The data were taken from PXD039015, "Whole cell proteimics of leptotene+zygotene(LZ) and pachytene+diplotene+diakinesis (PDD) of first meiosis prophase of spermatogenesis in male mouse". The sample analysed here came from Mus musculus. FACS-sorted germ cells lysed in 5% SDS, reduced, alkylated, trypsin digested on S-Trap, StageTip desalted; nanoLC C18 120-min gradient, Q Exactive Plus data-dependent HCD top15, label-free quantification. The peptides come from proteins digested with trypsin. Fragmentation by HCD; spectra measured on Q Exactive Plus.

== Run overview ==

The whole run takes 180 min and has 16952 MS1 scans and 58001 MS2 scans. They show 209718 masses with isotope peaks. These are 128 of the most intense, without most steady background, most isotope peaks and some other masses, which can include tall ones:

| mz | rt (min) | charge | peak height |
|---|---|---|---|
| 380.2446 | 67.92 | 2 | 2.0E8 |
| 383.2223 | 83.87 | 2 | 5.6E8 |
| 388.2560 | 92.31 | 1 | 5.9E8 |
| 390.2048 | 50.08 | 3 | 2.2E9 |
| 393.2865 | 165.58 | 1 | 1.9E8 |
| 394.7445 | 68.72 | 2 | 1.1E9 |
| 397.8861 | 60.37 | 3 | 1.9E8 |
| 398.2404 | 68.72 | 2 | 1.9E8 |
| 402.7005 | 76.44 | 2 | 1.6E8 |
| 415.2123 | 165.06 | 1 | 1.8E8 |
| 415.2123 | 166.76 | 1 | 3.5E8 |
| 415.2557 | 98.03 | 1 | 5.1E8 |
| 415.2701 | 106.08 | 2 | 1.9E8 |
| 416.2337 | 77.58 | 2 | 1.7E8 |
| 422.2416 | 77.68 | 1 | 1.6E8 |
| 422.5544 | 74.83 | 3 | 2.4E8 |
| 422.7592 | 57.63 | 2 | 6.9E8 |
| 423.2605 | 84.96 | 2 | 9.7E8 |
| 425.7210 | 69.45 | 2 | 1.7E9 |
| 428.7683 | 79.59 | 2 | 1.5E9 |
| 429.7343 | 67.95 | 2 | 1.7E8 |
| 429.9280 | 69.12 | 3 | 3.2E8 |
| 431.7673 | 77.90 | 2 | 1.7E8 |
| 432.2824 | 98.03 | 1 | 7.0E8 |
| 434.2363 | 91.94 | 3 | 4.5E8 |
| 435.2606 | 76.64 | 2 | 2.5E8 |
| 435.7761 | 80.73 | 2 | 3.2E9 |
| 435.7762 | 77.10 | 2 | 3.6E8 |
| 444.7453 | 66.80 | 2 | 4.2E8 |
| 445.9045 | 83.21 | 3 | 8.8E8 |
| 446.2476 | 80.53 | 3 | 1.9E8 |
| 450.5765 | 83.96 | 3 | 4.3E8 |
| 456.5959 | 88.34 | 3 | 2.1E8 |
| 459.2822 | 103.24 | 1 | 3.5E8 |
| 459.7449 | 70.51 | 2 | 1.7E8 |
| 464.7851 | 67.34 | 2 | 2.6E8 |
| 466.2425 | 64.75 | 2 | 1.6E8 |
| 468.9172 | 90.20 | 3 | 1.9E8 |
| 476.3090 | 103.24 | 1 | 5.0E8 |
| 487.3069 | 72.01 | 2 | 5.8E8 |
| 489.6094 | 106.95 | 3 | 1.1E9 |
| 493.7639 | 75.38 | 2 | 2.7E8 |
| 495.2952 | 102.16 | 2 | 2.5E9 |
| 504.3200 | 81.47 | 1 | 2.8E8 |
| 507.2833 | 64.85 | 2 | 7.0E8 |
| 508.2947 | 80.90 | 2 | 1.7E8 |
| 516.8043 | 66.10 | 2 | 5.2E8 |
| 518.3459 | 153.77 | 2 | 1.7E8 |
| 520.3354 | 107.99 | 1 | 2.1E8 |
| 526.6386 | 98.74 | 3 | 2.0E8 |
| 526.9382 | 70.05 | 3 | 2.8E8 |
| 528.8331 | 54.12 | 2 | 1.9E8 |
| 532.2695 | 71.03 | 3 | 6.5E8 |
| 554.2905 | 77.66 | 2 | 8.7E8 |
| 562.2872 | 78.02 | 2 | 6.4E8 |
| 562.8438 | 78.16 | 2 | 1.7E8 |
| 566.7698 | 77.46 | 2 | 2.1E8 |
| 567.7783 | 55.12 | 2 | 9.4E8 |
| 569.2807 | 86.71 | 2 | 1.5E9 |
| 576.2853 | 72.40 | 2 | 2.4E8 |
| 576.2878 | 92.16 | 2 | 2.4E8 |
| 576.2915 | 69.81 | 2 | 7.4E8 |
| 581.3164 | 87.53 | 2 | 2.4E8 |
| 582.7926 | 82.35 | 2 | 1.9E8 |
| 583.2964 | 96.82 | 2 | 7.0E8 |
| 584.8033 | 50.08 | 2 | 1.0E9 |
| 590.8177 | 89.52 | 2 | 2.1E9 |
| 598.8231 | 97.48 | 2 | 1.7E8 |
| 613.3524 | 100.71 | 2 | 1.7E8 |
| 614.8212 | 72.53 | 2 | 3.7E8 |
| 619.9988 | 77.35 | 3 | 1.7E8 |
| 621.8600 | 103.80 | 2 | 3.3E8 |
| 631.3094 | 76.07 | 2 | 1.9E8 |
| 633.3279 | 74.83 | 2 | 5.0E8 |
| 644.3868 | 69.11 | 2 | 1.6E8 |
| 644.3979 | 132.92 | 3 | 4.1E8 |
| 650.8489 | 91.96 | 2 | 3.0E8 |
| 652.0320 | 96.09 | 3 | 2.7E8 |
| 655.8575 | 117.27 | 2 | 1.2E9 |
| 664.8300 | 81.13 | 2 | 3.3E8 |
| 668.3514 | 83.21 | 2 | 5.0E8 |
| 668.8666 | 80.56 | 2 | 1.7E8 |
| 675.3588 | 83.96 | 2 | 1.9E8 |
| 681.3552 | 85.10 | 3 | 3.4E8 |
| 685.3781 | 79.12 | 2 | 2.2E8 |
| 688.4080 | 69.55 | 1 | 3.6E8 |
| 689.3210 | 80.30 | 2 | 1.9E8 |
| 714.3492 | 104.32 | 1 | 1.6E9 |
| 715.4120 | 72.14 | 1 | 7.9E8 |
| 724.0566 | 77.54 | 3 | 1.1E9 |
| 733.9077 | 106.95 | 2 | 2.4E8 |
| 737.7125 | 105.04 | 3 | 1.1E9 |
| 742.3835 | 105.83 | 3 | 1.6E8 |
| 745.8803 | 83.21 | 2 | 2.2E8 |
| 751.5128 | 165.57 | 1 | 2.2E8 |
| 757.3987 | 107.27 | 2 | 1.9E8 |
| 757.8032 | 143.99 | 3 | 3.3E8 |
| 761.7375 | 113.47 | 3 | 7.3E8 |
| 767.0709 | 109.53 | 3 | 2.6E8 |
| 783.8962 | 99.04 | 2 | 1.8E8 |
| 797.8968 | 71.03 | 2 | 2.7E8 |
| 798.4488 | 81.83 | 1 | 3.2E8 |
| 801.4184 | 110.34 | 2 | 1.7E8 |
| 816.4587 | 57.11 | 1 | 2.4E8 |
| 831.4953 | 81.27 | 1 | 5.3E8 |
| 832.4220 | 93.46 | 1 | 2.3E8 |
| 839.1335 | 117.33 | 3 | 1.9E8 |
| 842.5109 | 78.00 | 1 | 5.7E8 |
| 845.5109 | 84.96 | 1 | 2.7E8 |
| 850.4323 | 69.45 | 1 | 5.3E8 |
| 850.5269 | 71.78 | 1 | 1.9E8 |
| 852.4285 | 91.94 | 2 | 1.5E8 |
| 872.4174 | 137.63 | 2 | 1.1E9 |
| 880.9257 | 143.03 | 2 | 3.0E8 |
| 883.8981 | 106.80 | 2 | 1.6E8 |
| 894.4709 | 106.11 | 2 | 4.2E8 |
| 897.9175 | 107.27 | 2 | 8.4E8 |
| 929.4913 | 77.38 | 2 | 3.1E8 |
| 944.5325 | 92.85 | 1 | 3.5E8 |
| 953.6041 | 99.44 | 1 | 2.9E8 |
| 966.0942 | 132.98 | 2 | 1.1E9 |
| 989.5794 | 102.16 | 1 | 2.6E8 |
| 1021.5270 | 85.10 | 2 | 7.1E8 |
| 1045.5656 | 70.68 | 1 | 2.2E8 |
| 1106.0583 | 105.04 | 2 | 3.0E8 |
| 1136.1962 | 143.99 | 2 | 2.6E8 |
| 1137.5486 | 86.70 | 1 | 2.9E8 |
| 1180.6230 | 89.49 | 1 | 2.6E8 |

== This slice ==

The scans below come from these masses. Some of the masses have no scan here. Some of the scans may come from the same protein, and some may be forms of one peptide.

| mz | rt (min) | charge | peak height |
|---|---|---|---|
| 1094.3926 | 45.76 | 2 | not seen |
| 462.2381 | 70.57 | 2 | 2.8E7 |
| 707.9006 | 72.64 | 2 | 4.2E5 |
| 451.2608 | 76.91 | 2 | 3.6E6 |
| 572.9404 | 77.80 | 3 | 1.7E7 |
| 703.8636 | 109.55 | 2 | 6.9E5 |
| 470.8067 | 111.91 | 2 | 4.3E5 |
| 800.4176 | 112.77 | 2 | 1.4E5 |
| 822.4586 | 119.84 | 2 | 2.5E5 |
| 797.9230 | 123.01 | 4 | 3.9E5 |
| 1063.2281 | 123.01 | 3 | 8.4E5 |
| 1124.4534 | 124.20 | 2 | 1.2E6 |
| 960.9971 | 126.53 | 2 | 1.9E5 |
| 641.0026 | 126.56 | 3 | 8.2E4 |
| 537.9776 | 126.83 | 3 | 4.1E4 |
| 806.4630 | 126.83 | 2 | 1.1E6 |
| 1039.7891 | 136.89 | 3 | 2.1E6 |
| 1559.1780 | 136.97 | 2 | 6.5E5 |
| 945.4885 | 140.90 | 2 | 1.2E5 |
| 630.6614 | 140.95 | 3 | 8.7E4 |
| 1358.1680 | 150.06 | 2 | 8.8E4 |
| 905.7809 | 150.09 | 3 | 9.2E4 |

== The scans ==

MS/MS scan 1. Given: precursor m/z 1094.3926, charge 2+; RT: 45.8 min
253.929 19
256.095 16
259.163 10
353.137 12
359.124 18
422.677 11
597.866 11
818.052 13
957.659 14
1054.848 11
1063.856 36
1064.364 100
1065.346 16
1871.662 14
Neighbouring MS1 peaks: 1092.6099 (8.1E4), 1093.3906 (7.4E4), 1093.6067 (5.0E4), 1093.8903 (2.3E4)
Marked peaks: no ion series assigned
Candidates, best first: unknown

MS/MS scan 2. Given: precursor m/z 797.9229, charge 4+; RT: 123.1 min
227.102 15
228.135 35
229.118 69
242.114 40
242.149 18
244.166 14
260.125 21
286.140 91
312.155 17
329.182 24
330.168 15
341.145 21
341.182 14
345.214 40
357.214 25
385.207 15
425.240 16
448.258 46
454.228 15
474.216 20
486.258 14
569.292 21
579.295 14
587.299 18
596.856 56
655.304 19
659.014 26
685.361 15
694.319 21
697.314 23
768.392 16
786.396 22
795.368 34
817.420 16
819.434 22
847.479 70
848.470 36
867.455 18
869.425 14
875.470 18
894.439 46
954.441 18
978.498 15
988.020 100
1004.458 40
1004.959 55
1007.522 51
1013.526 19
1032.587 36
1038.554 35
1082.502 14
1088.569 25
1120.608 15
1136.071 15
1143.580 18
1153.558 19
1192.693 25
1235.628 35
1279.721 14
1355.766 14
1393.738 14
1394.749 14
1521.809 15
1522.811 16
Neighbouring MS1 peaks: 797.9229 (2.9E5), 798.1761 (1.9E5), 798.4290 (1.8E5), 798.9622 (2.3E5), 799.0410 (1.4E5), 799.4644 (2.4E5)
Marked peaks:
int. TVE-H2O: 312.155
int. QTV: 329.182
int. TVE: 330.168
int. PEN: 341.145
b4: 357.214
int. PENL: 454.228
b5: 486.258
y17 3+: 659.014
b7: 685.361
int. PENLQD: 697.314
b8: 786.396
y7: 847.479
b9-H2O: 867.455
y17 2+: 988.020
b10: 1013.526
y9: 1032.587
y18 2+: 1038.554
y20-NH3 2+: 1143.580
y12: 1393.738
y12 iso1: 1394.749
y13: 1521.809
y13 iso1: 1522.811
Candidates, best first:
1. IVSGEAQTVQVTPENLQDFVGKPVFTVER picked at isotope +1, 0.85
Protein: Lon protease homolog, mitochondrial (Lonp1, Q8CGK3)

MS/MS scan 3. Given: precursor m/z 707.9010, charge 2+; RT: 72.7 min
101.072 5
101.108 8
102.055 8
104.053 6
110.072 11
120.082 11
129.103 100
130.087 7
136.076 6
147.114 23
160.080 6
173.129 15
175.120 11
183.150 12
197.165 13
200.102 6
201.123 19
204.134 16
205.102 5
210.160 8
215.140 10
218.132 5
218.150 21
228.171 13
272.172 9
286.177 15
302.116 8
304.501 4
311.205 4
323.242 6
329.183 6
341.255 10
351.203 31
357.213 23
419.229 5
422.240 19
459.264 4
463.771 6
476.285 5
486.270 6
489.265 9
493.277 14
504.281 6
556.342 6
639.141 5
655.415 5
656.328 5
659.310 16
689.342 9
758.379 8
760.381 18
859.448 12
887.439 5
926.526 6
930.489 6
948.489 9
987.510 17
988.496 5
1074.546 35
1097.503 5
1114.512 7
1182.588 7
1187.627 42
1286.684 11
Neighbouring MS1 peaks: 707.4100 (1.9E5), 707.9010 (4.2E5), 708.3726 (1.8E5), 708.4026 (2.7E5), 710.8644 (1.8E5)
Marked peaks:
a1: 101.108
immonium E: 102.055
y1-H2O: 129.103
y1-NH3: 130.087
y1: 147.114
y2-NH3: 201.123
b2-H2O: 210.160
y2: 218.150
b2: 228.171
b3-H2O: 323.242
y3-H2O: 329.183
b3: 341.255
int. VLSG: 357.213
b10 2+: 463.771
y5: 489.265
b6: 556.342
b7: 655.415
y7: 689.342
y8: 760.381
y9: 859.448
b10: 926.526
y10: 930.489
y11: 987.510
y12: 1074.546
y13: 1187.627
y14: 1286.684
Candidates, best first:
1. KVLSGAVAAEAAEAK, 0.99
Protein: Spliceosome associated factor 3, U4/U6 recycling protein (Sart3, Q9JLI8)

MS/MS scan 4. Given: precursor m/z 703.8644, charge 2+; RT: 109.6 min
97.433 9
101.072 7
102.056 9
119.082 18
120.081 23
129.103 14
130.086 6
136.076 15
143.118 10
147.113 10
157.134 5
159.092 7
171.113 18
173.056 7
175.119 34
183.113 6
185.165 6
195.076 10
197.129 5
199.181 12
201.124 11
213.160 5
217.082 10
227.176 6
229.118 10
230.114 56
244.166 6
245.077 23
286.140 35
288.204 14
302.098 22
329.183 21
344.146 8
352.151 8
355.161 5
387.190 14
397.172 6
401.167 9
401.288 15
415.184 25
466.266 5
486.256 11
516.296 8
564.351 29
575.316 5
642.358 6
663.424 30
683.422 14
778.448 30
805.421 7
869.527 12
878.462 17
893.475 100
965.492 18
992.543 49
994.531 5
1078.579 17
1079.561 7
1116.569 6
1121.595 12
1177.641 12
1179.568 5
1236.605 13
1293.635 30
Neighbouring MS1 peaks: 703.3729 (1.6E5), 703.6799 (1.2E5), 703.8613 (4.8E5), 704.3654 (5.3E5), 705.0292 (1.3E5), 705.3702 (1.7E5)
Marked peaks:
immonium E: 102.056
immonium Y: 136.076
a2: 143.118
b2: 171.113
int. GD: 173.056
y1: 175.119
int. LI-CO: 199.181
int. EV-CO: 201.124
int. DE-CO: 217.082
int. LI: 227.176
int. EV: 229.118
int. DE: 245.077
b3: 286.140
y2: 288.204
int. GDE: 302.098
int. DEV: 344.146
a4: 387.190
b4-H2O: 397.172
int. GDEV: 401.167
y3: 401.288
b4: 415.184
y4: 564.351
y5: 663.424
y6: 778.448
y7: 893.475
y8: 992.543
y9: 1121.595
y10: 1236.605
y11: 1293.635
Candidates, best first:
1. LGDEVDDVYLIR, 0.99
Protein: G-rich sequence factor 1 (Grsf1, Q8C5Q4)

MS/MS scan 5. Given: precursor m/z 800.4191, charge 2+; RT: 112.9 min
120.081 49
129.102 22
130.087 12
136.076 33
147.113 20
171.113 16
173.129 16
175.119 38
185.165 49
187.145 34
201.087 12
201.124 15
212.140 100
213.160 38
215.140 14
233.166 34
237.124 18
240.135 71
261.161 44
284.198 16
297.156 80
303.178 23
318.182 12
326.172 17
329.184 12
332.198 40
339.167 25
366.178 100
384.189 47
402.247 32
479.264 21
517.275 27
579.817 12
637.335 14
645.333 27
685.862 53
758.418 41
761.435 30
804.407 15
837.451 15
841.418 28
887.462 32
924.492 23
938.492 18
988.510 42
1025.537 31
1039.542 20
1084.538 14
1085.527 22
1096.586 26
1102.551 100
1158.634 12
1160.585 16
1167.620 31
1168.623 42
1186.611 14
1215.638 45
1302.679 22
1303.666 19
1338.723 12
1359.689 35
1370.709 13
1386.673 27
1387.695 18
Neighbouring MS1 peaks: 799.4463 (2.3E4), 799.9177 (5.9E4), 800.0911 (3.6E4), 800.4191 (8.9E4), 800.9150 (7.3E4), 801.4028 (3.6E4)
Marked peaks: no ion series assigned
Candidates, best first: no confident match

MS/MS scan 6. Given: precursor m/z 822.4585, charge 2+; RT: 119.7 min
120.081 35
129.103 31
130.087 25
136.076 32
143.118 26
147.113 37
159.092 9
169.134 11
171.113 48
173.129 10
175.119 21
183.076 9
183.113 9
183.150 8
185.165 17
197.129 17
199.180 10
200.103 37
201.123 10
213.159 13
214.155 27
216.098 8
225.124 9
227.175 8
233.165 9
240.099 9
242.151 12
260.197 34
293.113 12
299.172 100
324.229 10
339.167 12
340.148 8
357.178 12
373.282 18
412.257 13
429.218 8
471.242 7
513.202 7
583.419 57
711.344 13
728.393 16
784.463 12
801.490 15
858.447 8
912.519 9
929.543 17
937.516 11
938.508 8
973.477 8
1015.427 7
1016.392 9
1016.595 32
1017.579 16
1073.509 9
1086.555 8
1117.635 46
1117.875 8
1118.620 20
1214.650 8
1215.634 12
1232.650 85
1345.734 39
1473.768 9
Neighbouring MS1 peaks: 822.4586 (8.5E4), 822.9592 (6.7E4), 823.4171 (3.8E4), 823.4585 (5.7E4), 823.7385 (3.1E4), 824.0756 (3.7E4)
Marked peaks:
y1-H2O: 129.103
y1-NH3: 130.087
a2: 143.118
y1: 147.113
immonium W: 159.092
b2: 171.113
int. LL-CO: 199.180
int. AQ: 200.103
int. QL-CO: 214.155
int. SQ: 216.098
int. LL: 227.175
int. QL: 242.151
y2: 260.197
b3: 299.172
int. PLL: 324.229
int. QLD: 357.178
y3: 373.282
b4: 412.257
y5: 583.419
y12-H2O 2+: 728.393
y6-NH3: 784.463
y6: 801.490
y7-NH3: 912.519
y7: 929.543
y8: 1016.595
y9: 1117.635
y10-H2O: 1214.650
y10-NH3: 1215.634
y10: 1232.650
y11: 1345.734
Candidates, best first:
1. VAQLDTSQW[Dioxidation]PLLLK, 0.90
Protein: H/ACA ribonucleoprotein complex subunit DKC1 (Dkc1, Q9ESX5)

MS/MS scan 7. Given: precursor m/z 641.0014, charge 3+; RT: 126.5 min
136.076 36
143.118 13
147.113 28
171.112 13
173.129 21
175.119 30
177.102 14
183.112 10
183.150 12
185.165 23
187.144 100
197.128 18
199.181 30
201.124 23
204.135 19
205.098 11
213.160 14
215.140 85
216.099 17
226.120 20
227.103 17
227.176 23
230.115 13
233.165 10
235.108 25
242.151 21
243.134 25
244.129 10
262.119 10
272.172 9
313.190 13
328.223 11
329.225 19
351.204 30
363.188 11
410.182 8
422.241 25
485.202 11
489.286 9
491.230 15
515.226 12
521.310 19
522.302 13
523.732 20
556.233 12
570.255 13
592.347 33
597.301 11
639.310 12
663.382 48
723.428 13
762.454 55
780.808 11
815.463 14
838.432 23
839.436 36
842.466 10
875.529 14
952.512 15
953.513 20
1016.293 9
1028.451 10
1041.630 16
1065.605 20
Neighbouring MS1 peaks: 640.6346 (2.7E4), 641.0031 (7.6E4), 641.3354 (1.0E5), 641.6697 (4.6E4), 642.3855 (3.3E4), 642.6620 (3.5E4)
Marked peaks:
y1: 147.113
y2: 204.135
b2: 230.115
int. VAA: 242.151
int. AAVA: 313.190
y3: 351.204
y4: 422.241
int. PGDTN: 485.202
b4: 491.230
y5: 521.310
y11-NH3 2+: 522.302
y6: 592.347
y7: 663.382
y8: 762.454
y9: 875.529
b10-H2O: 1028.451
Candidates, best first:
1. QTFNPGDTNALVAAVAFGK, 0.99
Protein: Mediator of RNA polymerase II transcription subunit 8 (Med8, Q9D7W5)

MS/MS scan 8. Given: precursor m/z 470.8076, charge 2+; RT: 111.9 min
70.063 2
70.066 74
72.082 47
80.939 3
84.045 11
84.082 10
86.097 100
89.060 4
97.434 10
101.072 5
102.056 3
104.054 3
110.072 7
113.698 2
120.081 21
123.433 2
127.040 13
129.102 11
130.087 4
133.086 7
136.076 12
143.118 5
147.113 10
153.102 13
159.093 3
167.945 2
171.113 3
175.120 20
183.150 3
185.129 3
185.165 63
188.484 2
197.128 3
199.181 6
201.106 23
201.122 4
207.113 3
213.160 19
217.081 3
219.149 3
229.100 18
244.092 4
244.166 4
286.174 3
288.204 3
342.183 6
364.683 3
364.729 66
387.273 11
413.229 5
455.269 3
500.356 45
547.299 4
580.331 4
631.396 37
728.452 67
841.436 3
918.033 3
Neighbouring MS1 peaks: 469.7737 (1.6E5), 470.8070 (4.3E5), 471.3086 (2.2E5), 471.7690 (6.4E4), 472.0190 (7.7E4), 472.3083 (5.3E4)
Marked peaks:
immonium P: 70.066
immonium V: 72.082
immonium L/I: 86.097
immonium M: 104.054
y1: 175.120
a2: 185.165
int. PM-CO: 201.106
b2: 213.160
int. PM: 229.100
int. LPM: 342.183
y6 2+: 364.729
y3: 387.273
int. LPML: 455.269
y4: 500.356
y5: 631.396
y6: 728.452
Candidates, best first:
1. VLPMLLVR, 0.98
Protein: Spatacsin (Spg11, Q3UHA3)

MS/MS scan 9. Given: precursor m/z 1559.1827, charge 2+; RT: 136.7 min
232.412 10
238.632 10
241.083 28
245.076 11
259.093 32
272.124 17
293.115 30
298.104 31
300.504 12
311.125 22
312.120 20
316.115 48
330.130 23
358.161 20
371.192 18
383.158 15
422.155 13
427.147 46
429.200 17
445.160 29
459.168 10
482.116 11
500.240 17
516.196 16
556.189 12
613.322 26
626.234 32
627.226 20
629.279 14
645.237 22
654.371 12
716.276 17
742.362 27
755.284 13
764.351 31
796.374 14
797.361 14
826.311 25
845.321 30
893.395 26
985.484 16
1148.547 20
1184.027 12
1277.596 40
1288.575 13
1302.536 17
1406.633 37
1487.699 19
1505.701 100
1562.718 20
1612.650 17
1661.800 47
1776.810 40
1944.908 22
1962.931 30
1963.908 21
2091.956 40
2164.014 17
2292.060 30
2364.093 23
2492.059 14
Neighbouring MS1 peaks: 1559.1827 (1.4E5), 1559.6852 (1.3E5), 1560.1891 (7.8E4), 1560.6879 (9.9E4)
Marked peaks:
int. EE-H2O: 241.083
b2: 245.076
int. EE: 259.093
int. GVD: 272.124
y2-H2O: 293.115
int. EEG-H2O: 298.104
y2: 311.125
int. EAE-H2O: 312.120
int. EEG: 316.115
int. EAE: 330.130
b3: 358.161
int. DLAA: 371.192
y3-H2O: 422.155
b4: 429.200
int. EEGE: 445.160
b5: 500.240
b6: 613.322
y5: 626.234
b7: 742.362
y6: 755.284
y7: 826.311
b9: 985.484
b10: 1148.547
b11: 1277.596
b12: 1406.633
b13-H2O: 1487.699
b13: 1505.701
b14: 1562.718
y15: 1612.650
b15: 1661.800
b16: 1776.810
b18-H2O: 1944.908
b18: 1962.931
b19: 2091.956
b21: 2292.060
Candidates, best first:
1. EDLAALEKDYEEVGVDSVEAEAEEGEEY, 0.95
Protein: Tubulin alpha-3 chain (Tuba3a, P05214)

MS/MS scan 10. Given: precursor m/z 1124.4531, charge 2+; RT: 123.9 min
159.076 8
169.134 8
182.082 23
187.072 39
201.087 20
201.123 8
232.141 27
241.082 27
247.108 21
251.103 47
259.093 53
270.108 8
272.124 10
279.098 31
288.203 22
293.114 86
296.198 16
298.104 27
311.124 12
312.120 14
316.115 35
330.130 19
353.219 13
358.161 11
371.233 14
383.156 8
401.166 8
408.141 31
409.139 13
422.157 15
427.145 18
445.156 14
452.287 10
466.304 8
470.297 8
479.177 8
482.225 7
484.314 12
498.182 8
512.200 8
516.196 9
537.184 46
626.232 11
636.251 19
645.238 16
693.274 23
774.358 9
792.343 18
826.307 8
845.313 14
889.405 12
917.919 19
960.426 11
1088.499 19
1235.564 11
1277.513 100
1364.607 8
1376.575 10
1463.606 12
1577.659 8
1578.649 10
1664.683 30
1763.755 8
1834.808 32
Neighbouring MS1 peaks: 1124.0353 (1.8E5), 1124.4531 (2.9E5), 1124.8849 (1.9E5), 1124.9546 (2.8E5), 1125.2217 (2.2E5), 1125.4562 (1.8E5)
Against scan 9, the neutral mass is about 869.46 Da lighter. The peaks in common include scan 9's y2, y5 and y7. Moved by the same mass: that scan's b11 to 408.141 (b3 here), b12 to 537.184 (b4 here), b13 to 636.251 (b5 here), b14 to 693.274 (b6 here), b15 to 792.343 (b7 here).
Marked peaks:
y1: 182.082
a2: 251.103
int. GVD: 272.124
b2: 279.098
y2-H2O: 293.114
int. EEG-H2O: 298.104
y2: 311.124
int. EAE-H2O: 312.120
int. EEG: 316.115
int. EAE: 330.130
int. EEV: 358.161
int. EAEA: 401.166
b3: 408.141
y3-H2O: 422.157
int. EEGE: 445.156
y4-H2O: 479.177
b4: 537.184
y5: 626.232
b5: 636.251
b6: 693.274
b7: 792.343
y7: 826.307
Candidates, best first:
1. DYEEVGVDSVEAEAEEGEEY, 0.99
Protein: Tubulin alpha-3 chain (Tuba3a, P05214)

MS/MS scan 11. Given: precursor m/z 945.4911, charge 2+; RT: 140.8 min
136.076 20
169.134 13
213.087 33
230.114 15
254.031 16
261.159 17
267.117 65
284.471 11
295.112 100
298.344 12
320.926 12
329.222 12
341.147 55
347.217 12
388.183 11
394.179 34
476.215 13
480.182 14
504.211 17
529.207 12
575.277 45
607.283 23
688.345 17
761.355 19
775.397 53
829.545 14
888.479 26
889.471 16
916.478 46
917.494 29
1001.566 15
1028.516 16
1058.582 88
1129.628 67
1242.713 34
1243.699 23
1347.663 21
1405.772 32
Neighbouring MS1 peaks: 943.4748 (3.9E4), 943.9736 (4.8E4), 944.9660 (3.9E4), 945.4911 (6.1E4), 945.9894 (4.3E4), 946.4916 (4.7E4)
Marked peaks:
immonium Y: 136.076
y2: 261.159
int. PDQ: 341.147
int. PDQY: 504.211
y5: 575.277
b7: 761.355
y7: 775.397
y8: 888.479
y9: 1001.566
y10: 1058.582
y11: 1129.628
y12: 1242.713
y13: 1405.772
Candidates, best first:
1. GSPDQYLAGLLSLAENNK, 0.99
Protein: Deoxyribonuclease TATDN1 (Tatdn1, Q6P8M1)

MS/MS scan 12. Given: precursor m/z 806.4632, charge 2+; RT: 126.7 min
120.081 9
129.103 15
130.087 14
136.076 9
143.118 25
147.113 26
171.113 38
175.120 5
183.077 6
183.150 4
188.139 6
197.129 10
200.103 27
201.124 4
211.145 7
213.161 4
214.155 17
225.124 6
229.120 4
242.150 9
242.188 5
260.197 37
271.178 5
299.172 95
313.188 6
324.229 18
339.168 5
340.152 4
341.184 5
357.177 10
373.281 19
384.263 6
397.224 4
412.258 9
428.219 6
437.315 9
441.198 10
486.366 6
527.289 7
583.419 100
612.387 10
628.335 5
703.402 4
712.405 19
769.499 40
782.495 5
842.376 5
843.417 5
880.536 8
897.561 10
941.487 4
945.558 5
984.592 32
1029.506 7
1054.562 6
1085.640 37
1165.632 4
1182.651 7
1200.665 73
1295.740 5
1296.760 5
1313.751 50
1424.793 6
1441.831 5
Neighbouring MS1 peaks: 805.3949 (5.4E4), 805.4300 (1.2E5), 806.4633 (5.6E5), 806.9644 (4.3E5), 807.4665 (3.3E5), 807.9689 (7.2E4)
Relative to scan 6, this peptide measures about 31.99 Da lighter. The peaks in common include that scan's b2, b3, b4, y1, y2, y3 and y5. Shifted by that mass: scan 6's y6 to 769.499, y7 to 897.561, y8 to 984.592, y9 to 1085.640, y10 to 1200.665.
Marked peaks:
y1-H2O: 129.103
y1-NH3: 130.087
a2: 143.118
y1: 147.113
b2: 171.113
int. PL-CO: 183.150
int. AQ: 200.103
int. LD-CO: 201.124
int. PL: 211.145
int. QL-CO: 214.155
int. LD: 229.120
int. QL: 242.150
y2-H2O: 242.188
y2: 260.197
a3: 271.178
b3: 299.172
int. AQL: 313.188
int. PLL: 324.229
int. QLD: 357.177
y3: 373.281
a4: 384.263
int. WPL: 397.224
b4: 412.258
int. PLLL: 437.315
y4: 486.366
b5: 527.289
y5: 583.419
b6: 628.335
y12-H2O 2+: 712.405
y6: 769.499
b8: 843.417
y7-NH3: 880.536
y7: 897.561
y8: 984.592
b9: 1029.506
y9: 1085.640
y10-H2O: 1182.651
y10: 1200.665
y11-H2O: 1295.740
y11: 1313.751
y12-NH3: 1424.793
Candidates, best first:
1. VAQLDTSQWPLLLK, 0.99
Protein: H/ACA ribonucleoprotein complex subunit DKC1 (Dkc1, Q9ESX5)

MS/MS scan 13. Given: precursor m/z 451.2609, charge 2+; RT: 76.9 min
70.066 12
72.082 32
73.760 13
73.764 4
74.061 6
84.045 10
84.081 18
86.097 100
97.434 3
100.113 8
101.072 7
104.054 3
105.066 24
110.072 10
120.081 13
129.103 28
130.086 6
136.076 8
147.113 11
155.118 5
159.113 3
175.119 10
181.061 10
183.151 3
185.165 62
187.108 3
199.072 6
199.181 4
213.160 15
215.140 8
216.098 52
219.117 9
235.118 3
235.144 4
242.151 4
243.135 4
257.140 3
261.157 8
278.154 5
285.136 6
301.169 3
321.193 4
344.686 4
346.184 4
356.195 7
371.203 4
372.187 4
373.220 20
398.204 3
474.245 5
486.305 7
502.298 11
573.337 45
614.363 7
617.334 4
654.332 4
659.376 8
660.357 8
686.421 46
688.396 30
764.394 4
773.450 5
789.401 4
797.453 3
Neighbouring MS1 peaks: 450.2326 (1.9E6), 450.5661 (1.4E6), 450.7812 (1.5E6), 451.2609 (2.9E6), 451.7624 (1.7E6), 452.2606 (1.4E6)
Marked peaks:
immonium P: 70.066
immonium T: 74.061
immonium Q-NH3: 84.045
immonium L/I: 86.097
immonium Q: 101.072
y1: 175.119
b2-NH3: 199.072
b2: 216.098
y4-NH3 2+: 235.144
int. QI: 242.151
y3-NH3: 356.195
y3: 373.220
b4-H2O: 398.204
y4: 486.305
y5: 573.337
y6: 686.421
y7-NH3: 797.453
Candidates, best first:
1. SQISIPTR, 0.99
Protein: Selenocysteine-specific elongation factor (Eefsec, Q9JHW4)

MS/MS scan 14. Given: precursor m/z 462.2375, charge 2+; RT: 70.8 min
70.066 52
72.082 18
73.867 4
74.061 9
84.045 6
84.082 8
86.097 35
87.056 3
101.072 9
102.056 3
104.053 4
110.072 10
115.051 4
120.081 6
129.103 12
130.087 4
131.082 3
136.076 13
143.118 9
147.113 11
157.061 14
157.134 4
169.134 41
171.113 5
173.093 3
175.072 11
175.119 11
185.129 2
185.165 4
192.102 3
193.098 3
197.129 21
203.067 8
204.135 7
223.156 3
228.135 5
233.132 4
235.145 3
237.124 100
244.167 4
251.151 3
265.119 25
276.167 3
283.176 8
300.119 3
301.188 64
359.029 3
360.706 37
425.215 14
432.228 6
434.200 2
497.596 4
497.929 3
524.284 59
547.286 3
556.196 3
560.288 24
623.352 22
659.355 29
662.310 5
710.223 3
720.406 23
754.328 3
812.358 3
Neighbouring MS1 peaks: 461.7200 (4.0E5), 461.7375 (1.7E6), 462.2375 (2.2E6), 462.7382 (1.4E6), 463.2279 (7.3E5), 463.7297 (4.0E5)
Marked peaks:
immonium P: 70.066
immonium V: 72.082
a1: 74.061
immonium K-NH3: 84.082
immonium M: 104.053
y1-H2O: 129.103
y1-NH3: 130.087
immonium Y: 136.076
y1: 147.113
y2: 204.135
int. VGA: 228.135
a2: 237.124
b2: 265.119
y3-H2O: 283.176
y3: 301.188
y4: 432.228
y6: 560.288
y7: 659.355
Candidates, best first:
1. TYVGAMPGK, 0.99
Protein: Lon protease homolog, mitochondrial (Lonp1, Q8CGK3)

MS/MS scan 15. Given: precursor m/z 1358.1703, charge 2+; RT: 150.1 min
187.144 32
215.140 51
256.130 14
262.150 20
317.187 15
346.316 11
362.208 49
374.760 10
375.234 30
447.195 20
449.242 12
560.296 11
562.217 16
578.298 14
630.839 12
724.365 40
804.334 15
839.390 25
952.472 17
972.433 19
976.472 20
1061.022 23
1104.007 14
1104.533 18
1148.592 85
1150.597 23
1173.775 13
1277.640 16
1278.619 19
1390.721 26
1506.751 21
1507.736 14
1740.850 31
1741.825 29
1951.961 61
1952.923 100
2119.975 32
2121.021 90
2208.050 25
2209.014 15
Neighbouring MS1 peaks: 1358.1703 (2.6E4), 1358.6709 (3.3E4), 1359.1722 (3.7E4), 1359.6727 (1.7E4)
Marked peaks:
a2: 187.144
b2: 215.140
int. SPA: 256.130
y2: 262.150
b3: 362.208
y3: 375.234
int. PDSFD: 562.217
b5-H2O: 578.298
y6: 724.365
y7: 839.390
y8: 952.472
b9: 976.472
y20 2+: 1104.007
y10: 1148.592
y11: 1277.640
y12: 1390.721
y17: 1951.961
b20-H2O: 2208.050
Candidates, best first:
1. TLFFSPAPDSFDLEPVLDSFDLSR, 0.99
Protein: Selenocysteine-specific elongation factor (Eefsec, Q9JHW4)

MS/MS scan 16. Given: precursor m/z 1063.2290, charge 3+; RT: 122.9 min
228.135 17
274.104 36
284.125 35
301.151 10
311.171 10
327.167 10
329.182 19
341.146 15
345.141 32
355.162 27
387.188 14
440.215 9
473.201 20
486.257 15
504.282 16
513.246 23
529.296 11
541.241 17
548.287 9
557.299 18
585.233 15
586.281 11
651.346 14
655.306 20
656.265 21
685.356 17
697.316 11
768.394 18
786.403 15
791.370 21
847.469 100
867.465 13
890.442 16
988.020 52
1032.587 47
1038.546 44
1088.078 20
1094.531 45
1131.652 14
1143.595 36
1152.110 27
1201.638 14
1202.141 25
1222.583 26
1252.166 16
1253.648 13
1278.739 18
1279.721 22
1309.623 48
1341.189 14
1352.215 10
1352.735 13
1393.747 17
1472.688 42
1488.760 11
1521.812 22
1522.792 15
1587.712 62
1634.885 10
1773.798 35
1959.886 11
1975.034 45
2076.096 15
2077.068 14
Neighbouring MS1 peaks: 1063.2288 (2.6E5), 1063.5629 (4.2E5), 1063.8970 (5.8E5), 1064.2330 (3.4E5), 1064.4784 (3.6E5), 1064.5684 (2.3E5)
Marked peaks:
int. VQ: 228.135
int. SGE: 274.104
int. AQT: 301.151
int. QTV-H2O: 311.171
int. QTV: 329.182
int. PEN: 341.146
int. SGEA: 345.141
b5: 486.257
y4: 504.282
a6: 529.296
b6: 557.299
y5: 651.346
b7: 685.356
int. PENLQD: 697.316
b8-H2O: 768.394
b8: 786.403
y7: 847.469
b9-H2O: 867.465
y17 2+: 988.020
y9: 1032.587
y18 2+: 1038.546
y19 2+: 1088.078
y10: 1131.652
y20-NH3 2+: 1143.595
y20 2+: 1152.110
y21 2+: 1201.638
y21 2+ iso1: 1202.141
y22 2+: 1252.166
y11: 1278.739
y12: 1393.747
y13: 1521.812
y14: 1634.885
y17: 1975.034
y18: 2076.096
Candidates, best first:
1. IVSGEAQTVQVTPENLQDFVGKPVFTVER, 0.99
Protein: Lon protease homolog, mitochondrial (Lonp1, Q8CGK3)

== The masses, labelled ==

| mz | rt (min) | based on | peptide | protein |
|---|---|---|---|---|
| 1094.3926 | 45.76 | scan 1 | unknown | - |
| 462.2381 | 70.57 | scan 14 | TYVGAMPGK | Lonp1 |
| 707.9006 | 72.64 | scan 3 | KVLSGAVAAEAAEAK | Sart3 |
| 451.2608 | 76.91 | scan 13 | SQISIPTR | Eefsec |
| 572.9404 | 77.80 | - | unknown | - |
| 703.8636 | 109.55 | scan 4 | LGDEVDDVYLIR | Grsf1 |
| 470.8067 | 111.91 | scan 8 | VLPMLLVR | Spg11 |
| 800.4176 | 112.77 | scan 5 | unknown | - |
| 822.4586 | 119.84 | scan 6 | VAQLDTSQW[Dioxidation]PLLLK | Dkc1 |
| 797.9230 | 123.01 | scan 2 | IVSGEAQTVQVTPENLQDFVGKPVFTVER picked at isotope +1 | Lonp1 |
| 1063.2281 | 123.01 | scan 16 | IVSGEAQTVQVTPENLQDFVGKPVFTVER | Lonp1 |
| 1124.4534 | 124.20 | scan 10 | DYEEVGVDSVEAEAEEGEEY | Tuba3a |
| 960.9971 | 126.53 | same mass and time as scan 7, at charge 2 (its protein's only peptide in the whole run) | QTFNPGDTNALVAAVAFGK | Med8 (rests on one peptide) |
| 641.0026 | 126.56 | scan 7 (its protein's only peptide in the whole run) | QTFNPGDTNALVAAVAFGK | Med8 (rests on one peptide) |
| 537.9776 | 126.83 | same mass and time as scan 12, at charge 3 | VAQLDTSQWPLLLK | Dkc1 |
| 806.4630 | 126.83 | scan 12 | VAQLDTSQWPLLLK | Dkc1 |
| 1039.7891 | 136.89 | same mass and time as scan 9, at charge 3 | EDLAALEKDYEEVGVDSVEAEAEEGEEY | Tuba3a |
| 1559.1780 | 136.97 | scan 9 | EDLAALEKDYEEVGVDSVEAEAEEGEEY | Tuba3a |
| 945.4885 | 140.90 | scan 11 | GSPDQYLAGLLSLAENNK | Tatdn1 |
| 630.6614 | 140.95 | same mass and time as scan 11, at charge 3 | GSPDQYLAGLLSLAENNK | Tatdn1 |
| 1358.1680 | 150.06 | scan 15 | TLFFSPAPDSFDLEPVLDSFDLSR | Eefsec |
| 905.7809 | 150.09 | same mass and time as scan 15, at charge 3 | TLFFSPAPDSFDLEPVLDSFDLSR | Eefsec |

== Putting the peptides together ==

- Scans 2, 14 and 16: 2 peptides of Lon protease homolog, mitochondrial (Lonp1, Q8CGK3). These scans cover residues 553-561 and 716-744 of its 949 residues.
- Scans 9 and 10: 2 peptides of Tubulin alpha-3 chain (Tuba3a, P05214). These scans cover residues 423-450 of its 450 residues.
- Scans 13 and 15: 2 peptides of Selenocysteine-specific elongation factor (Eefsec, Q9JHW4). These scans cover residues 197-204 and 334-357 of its 583 residues.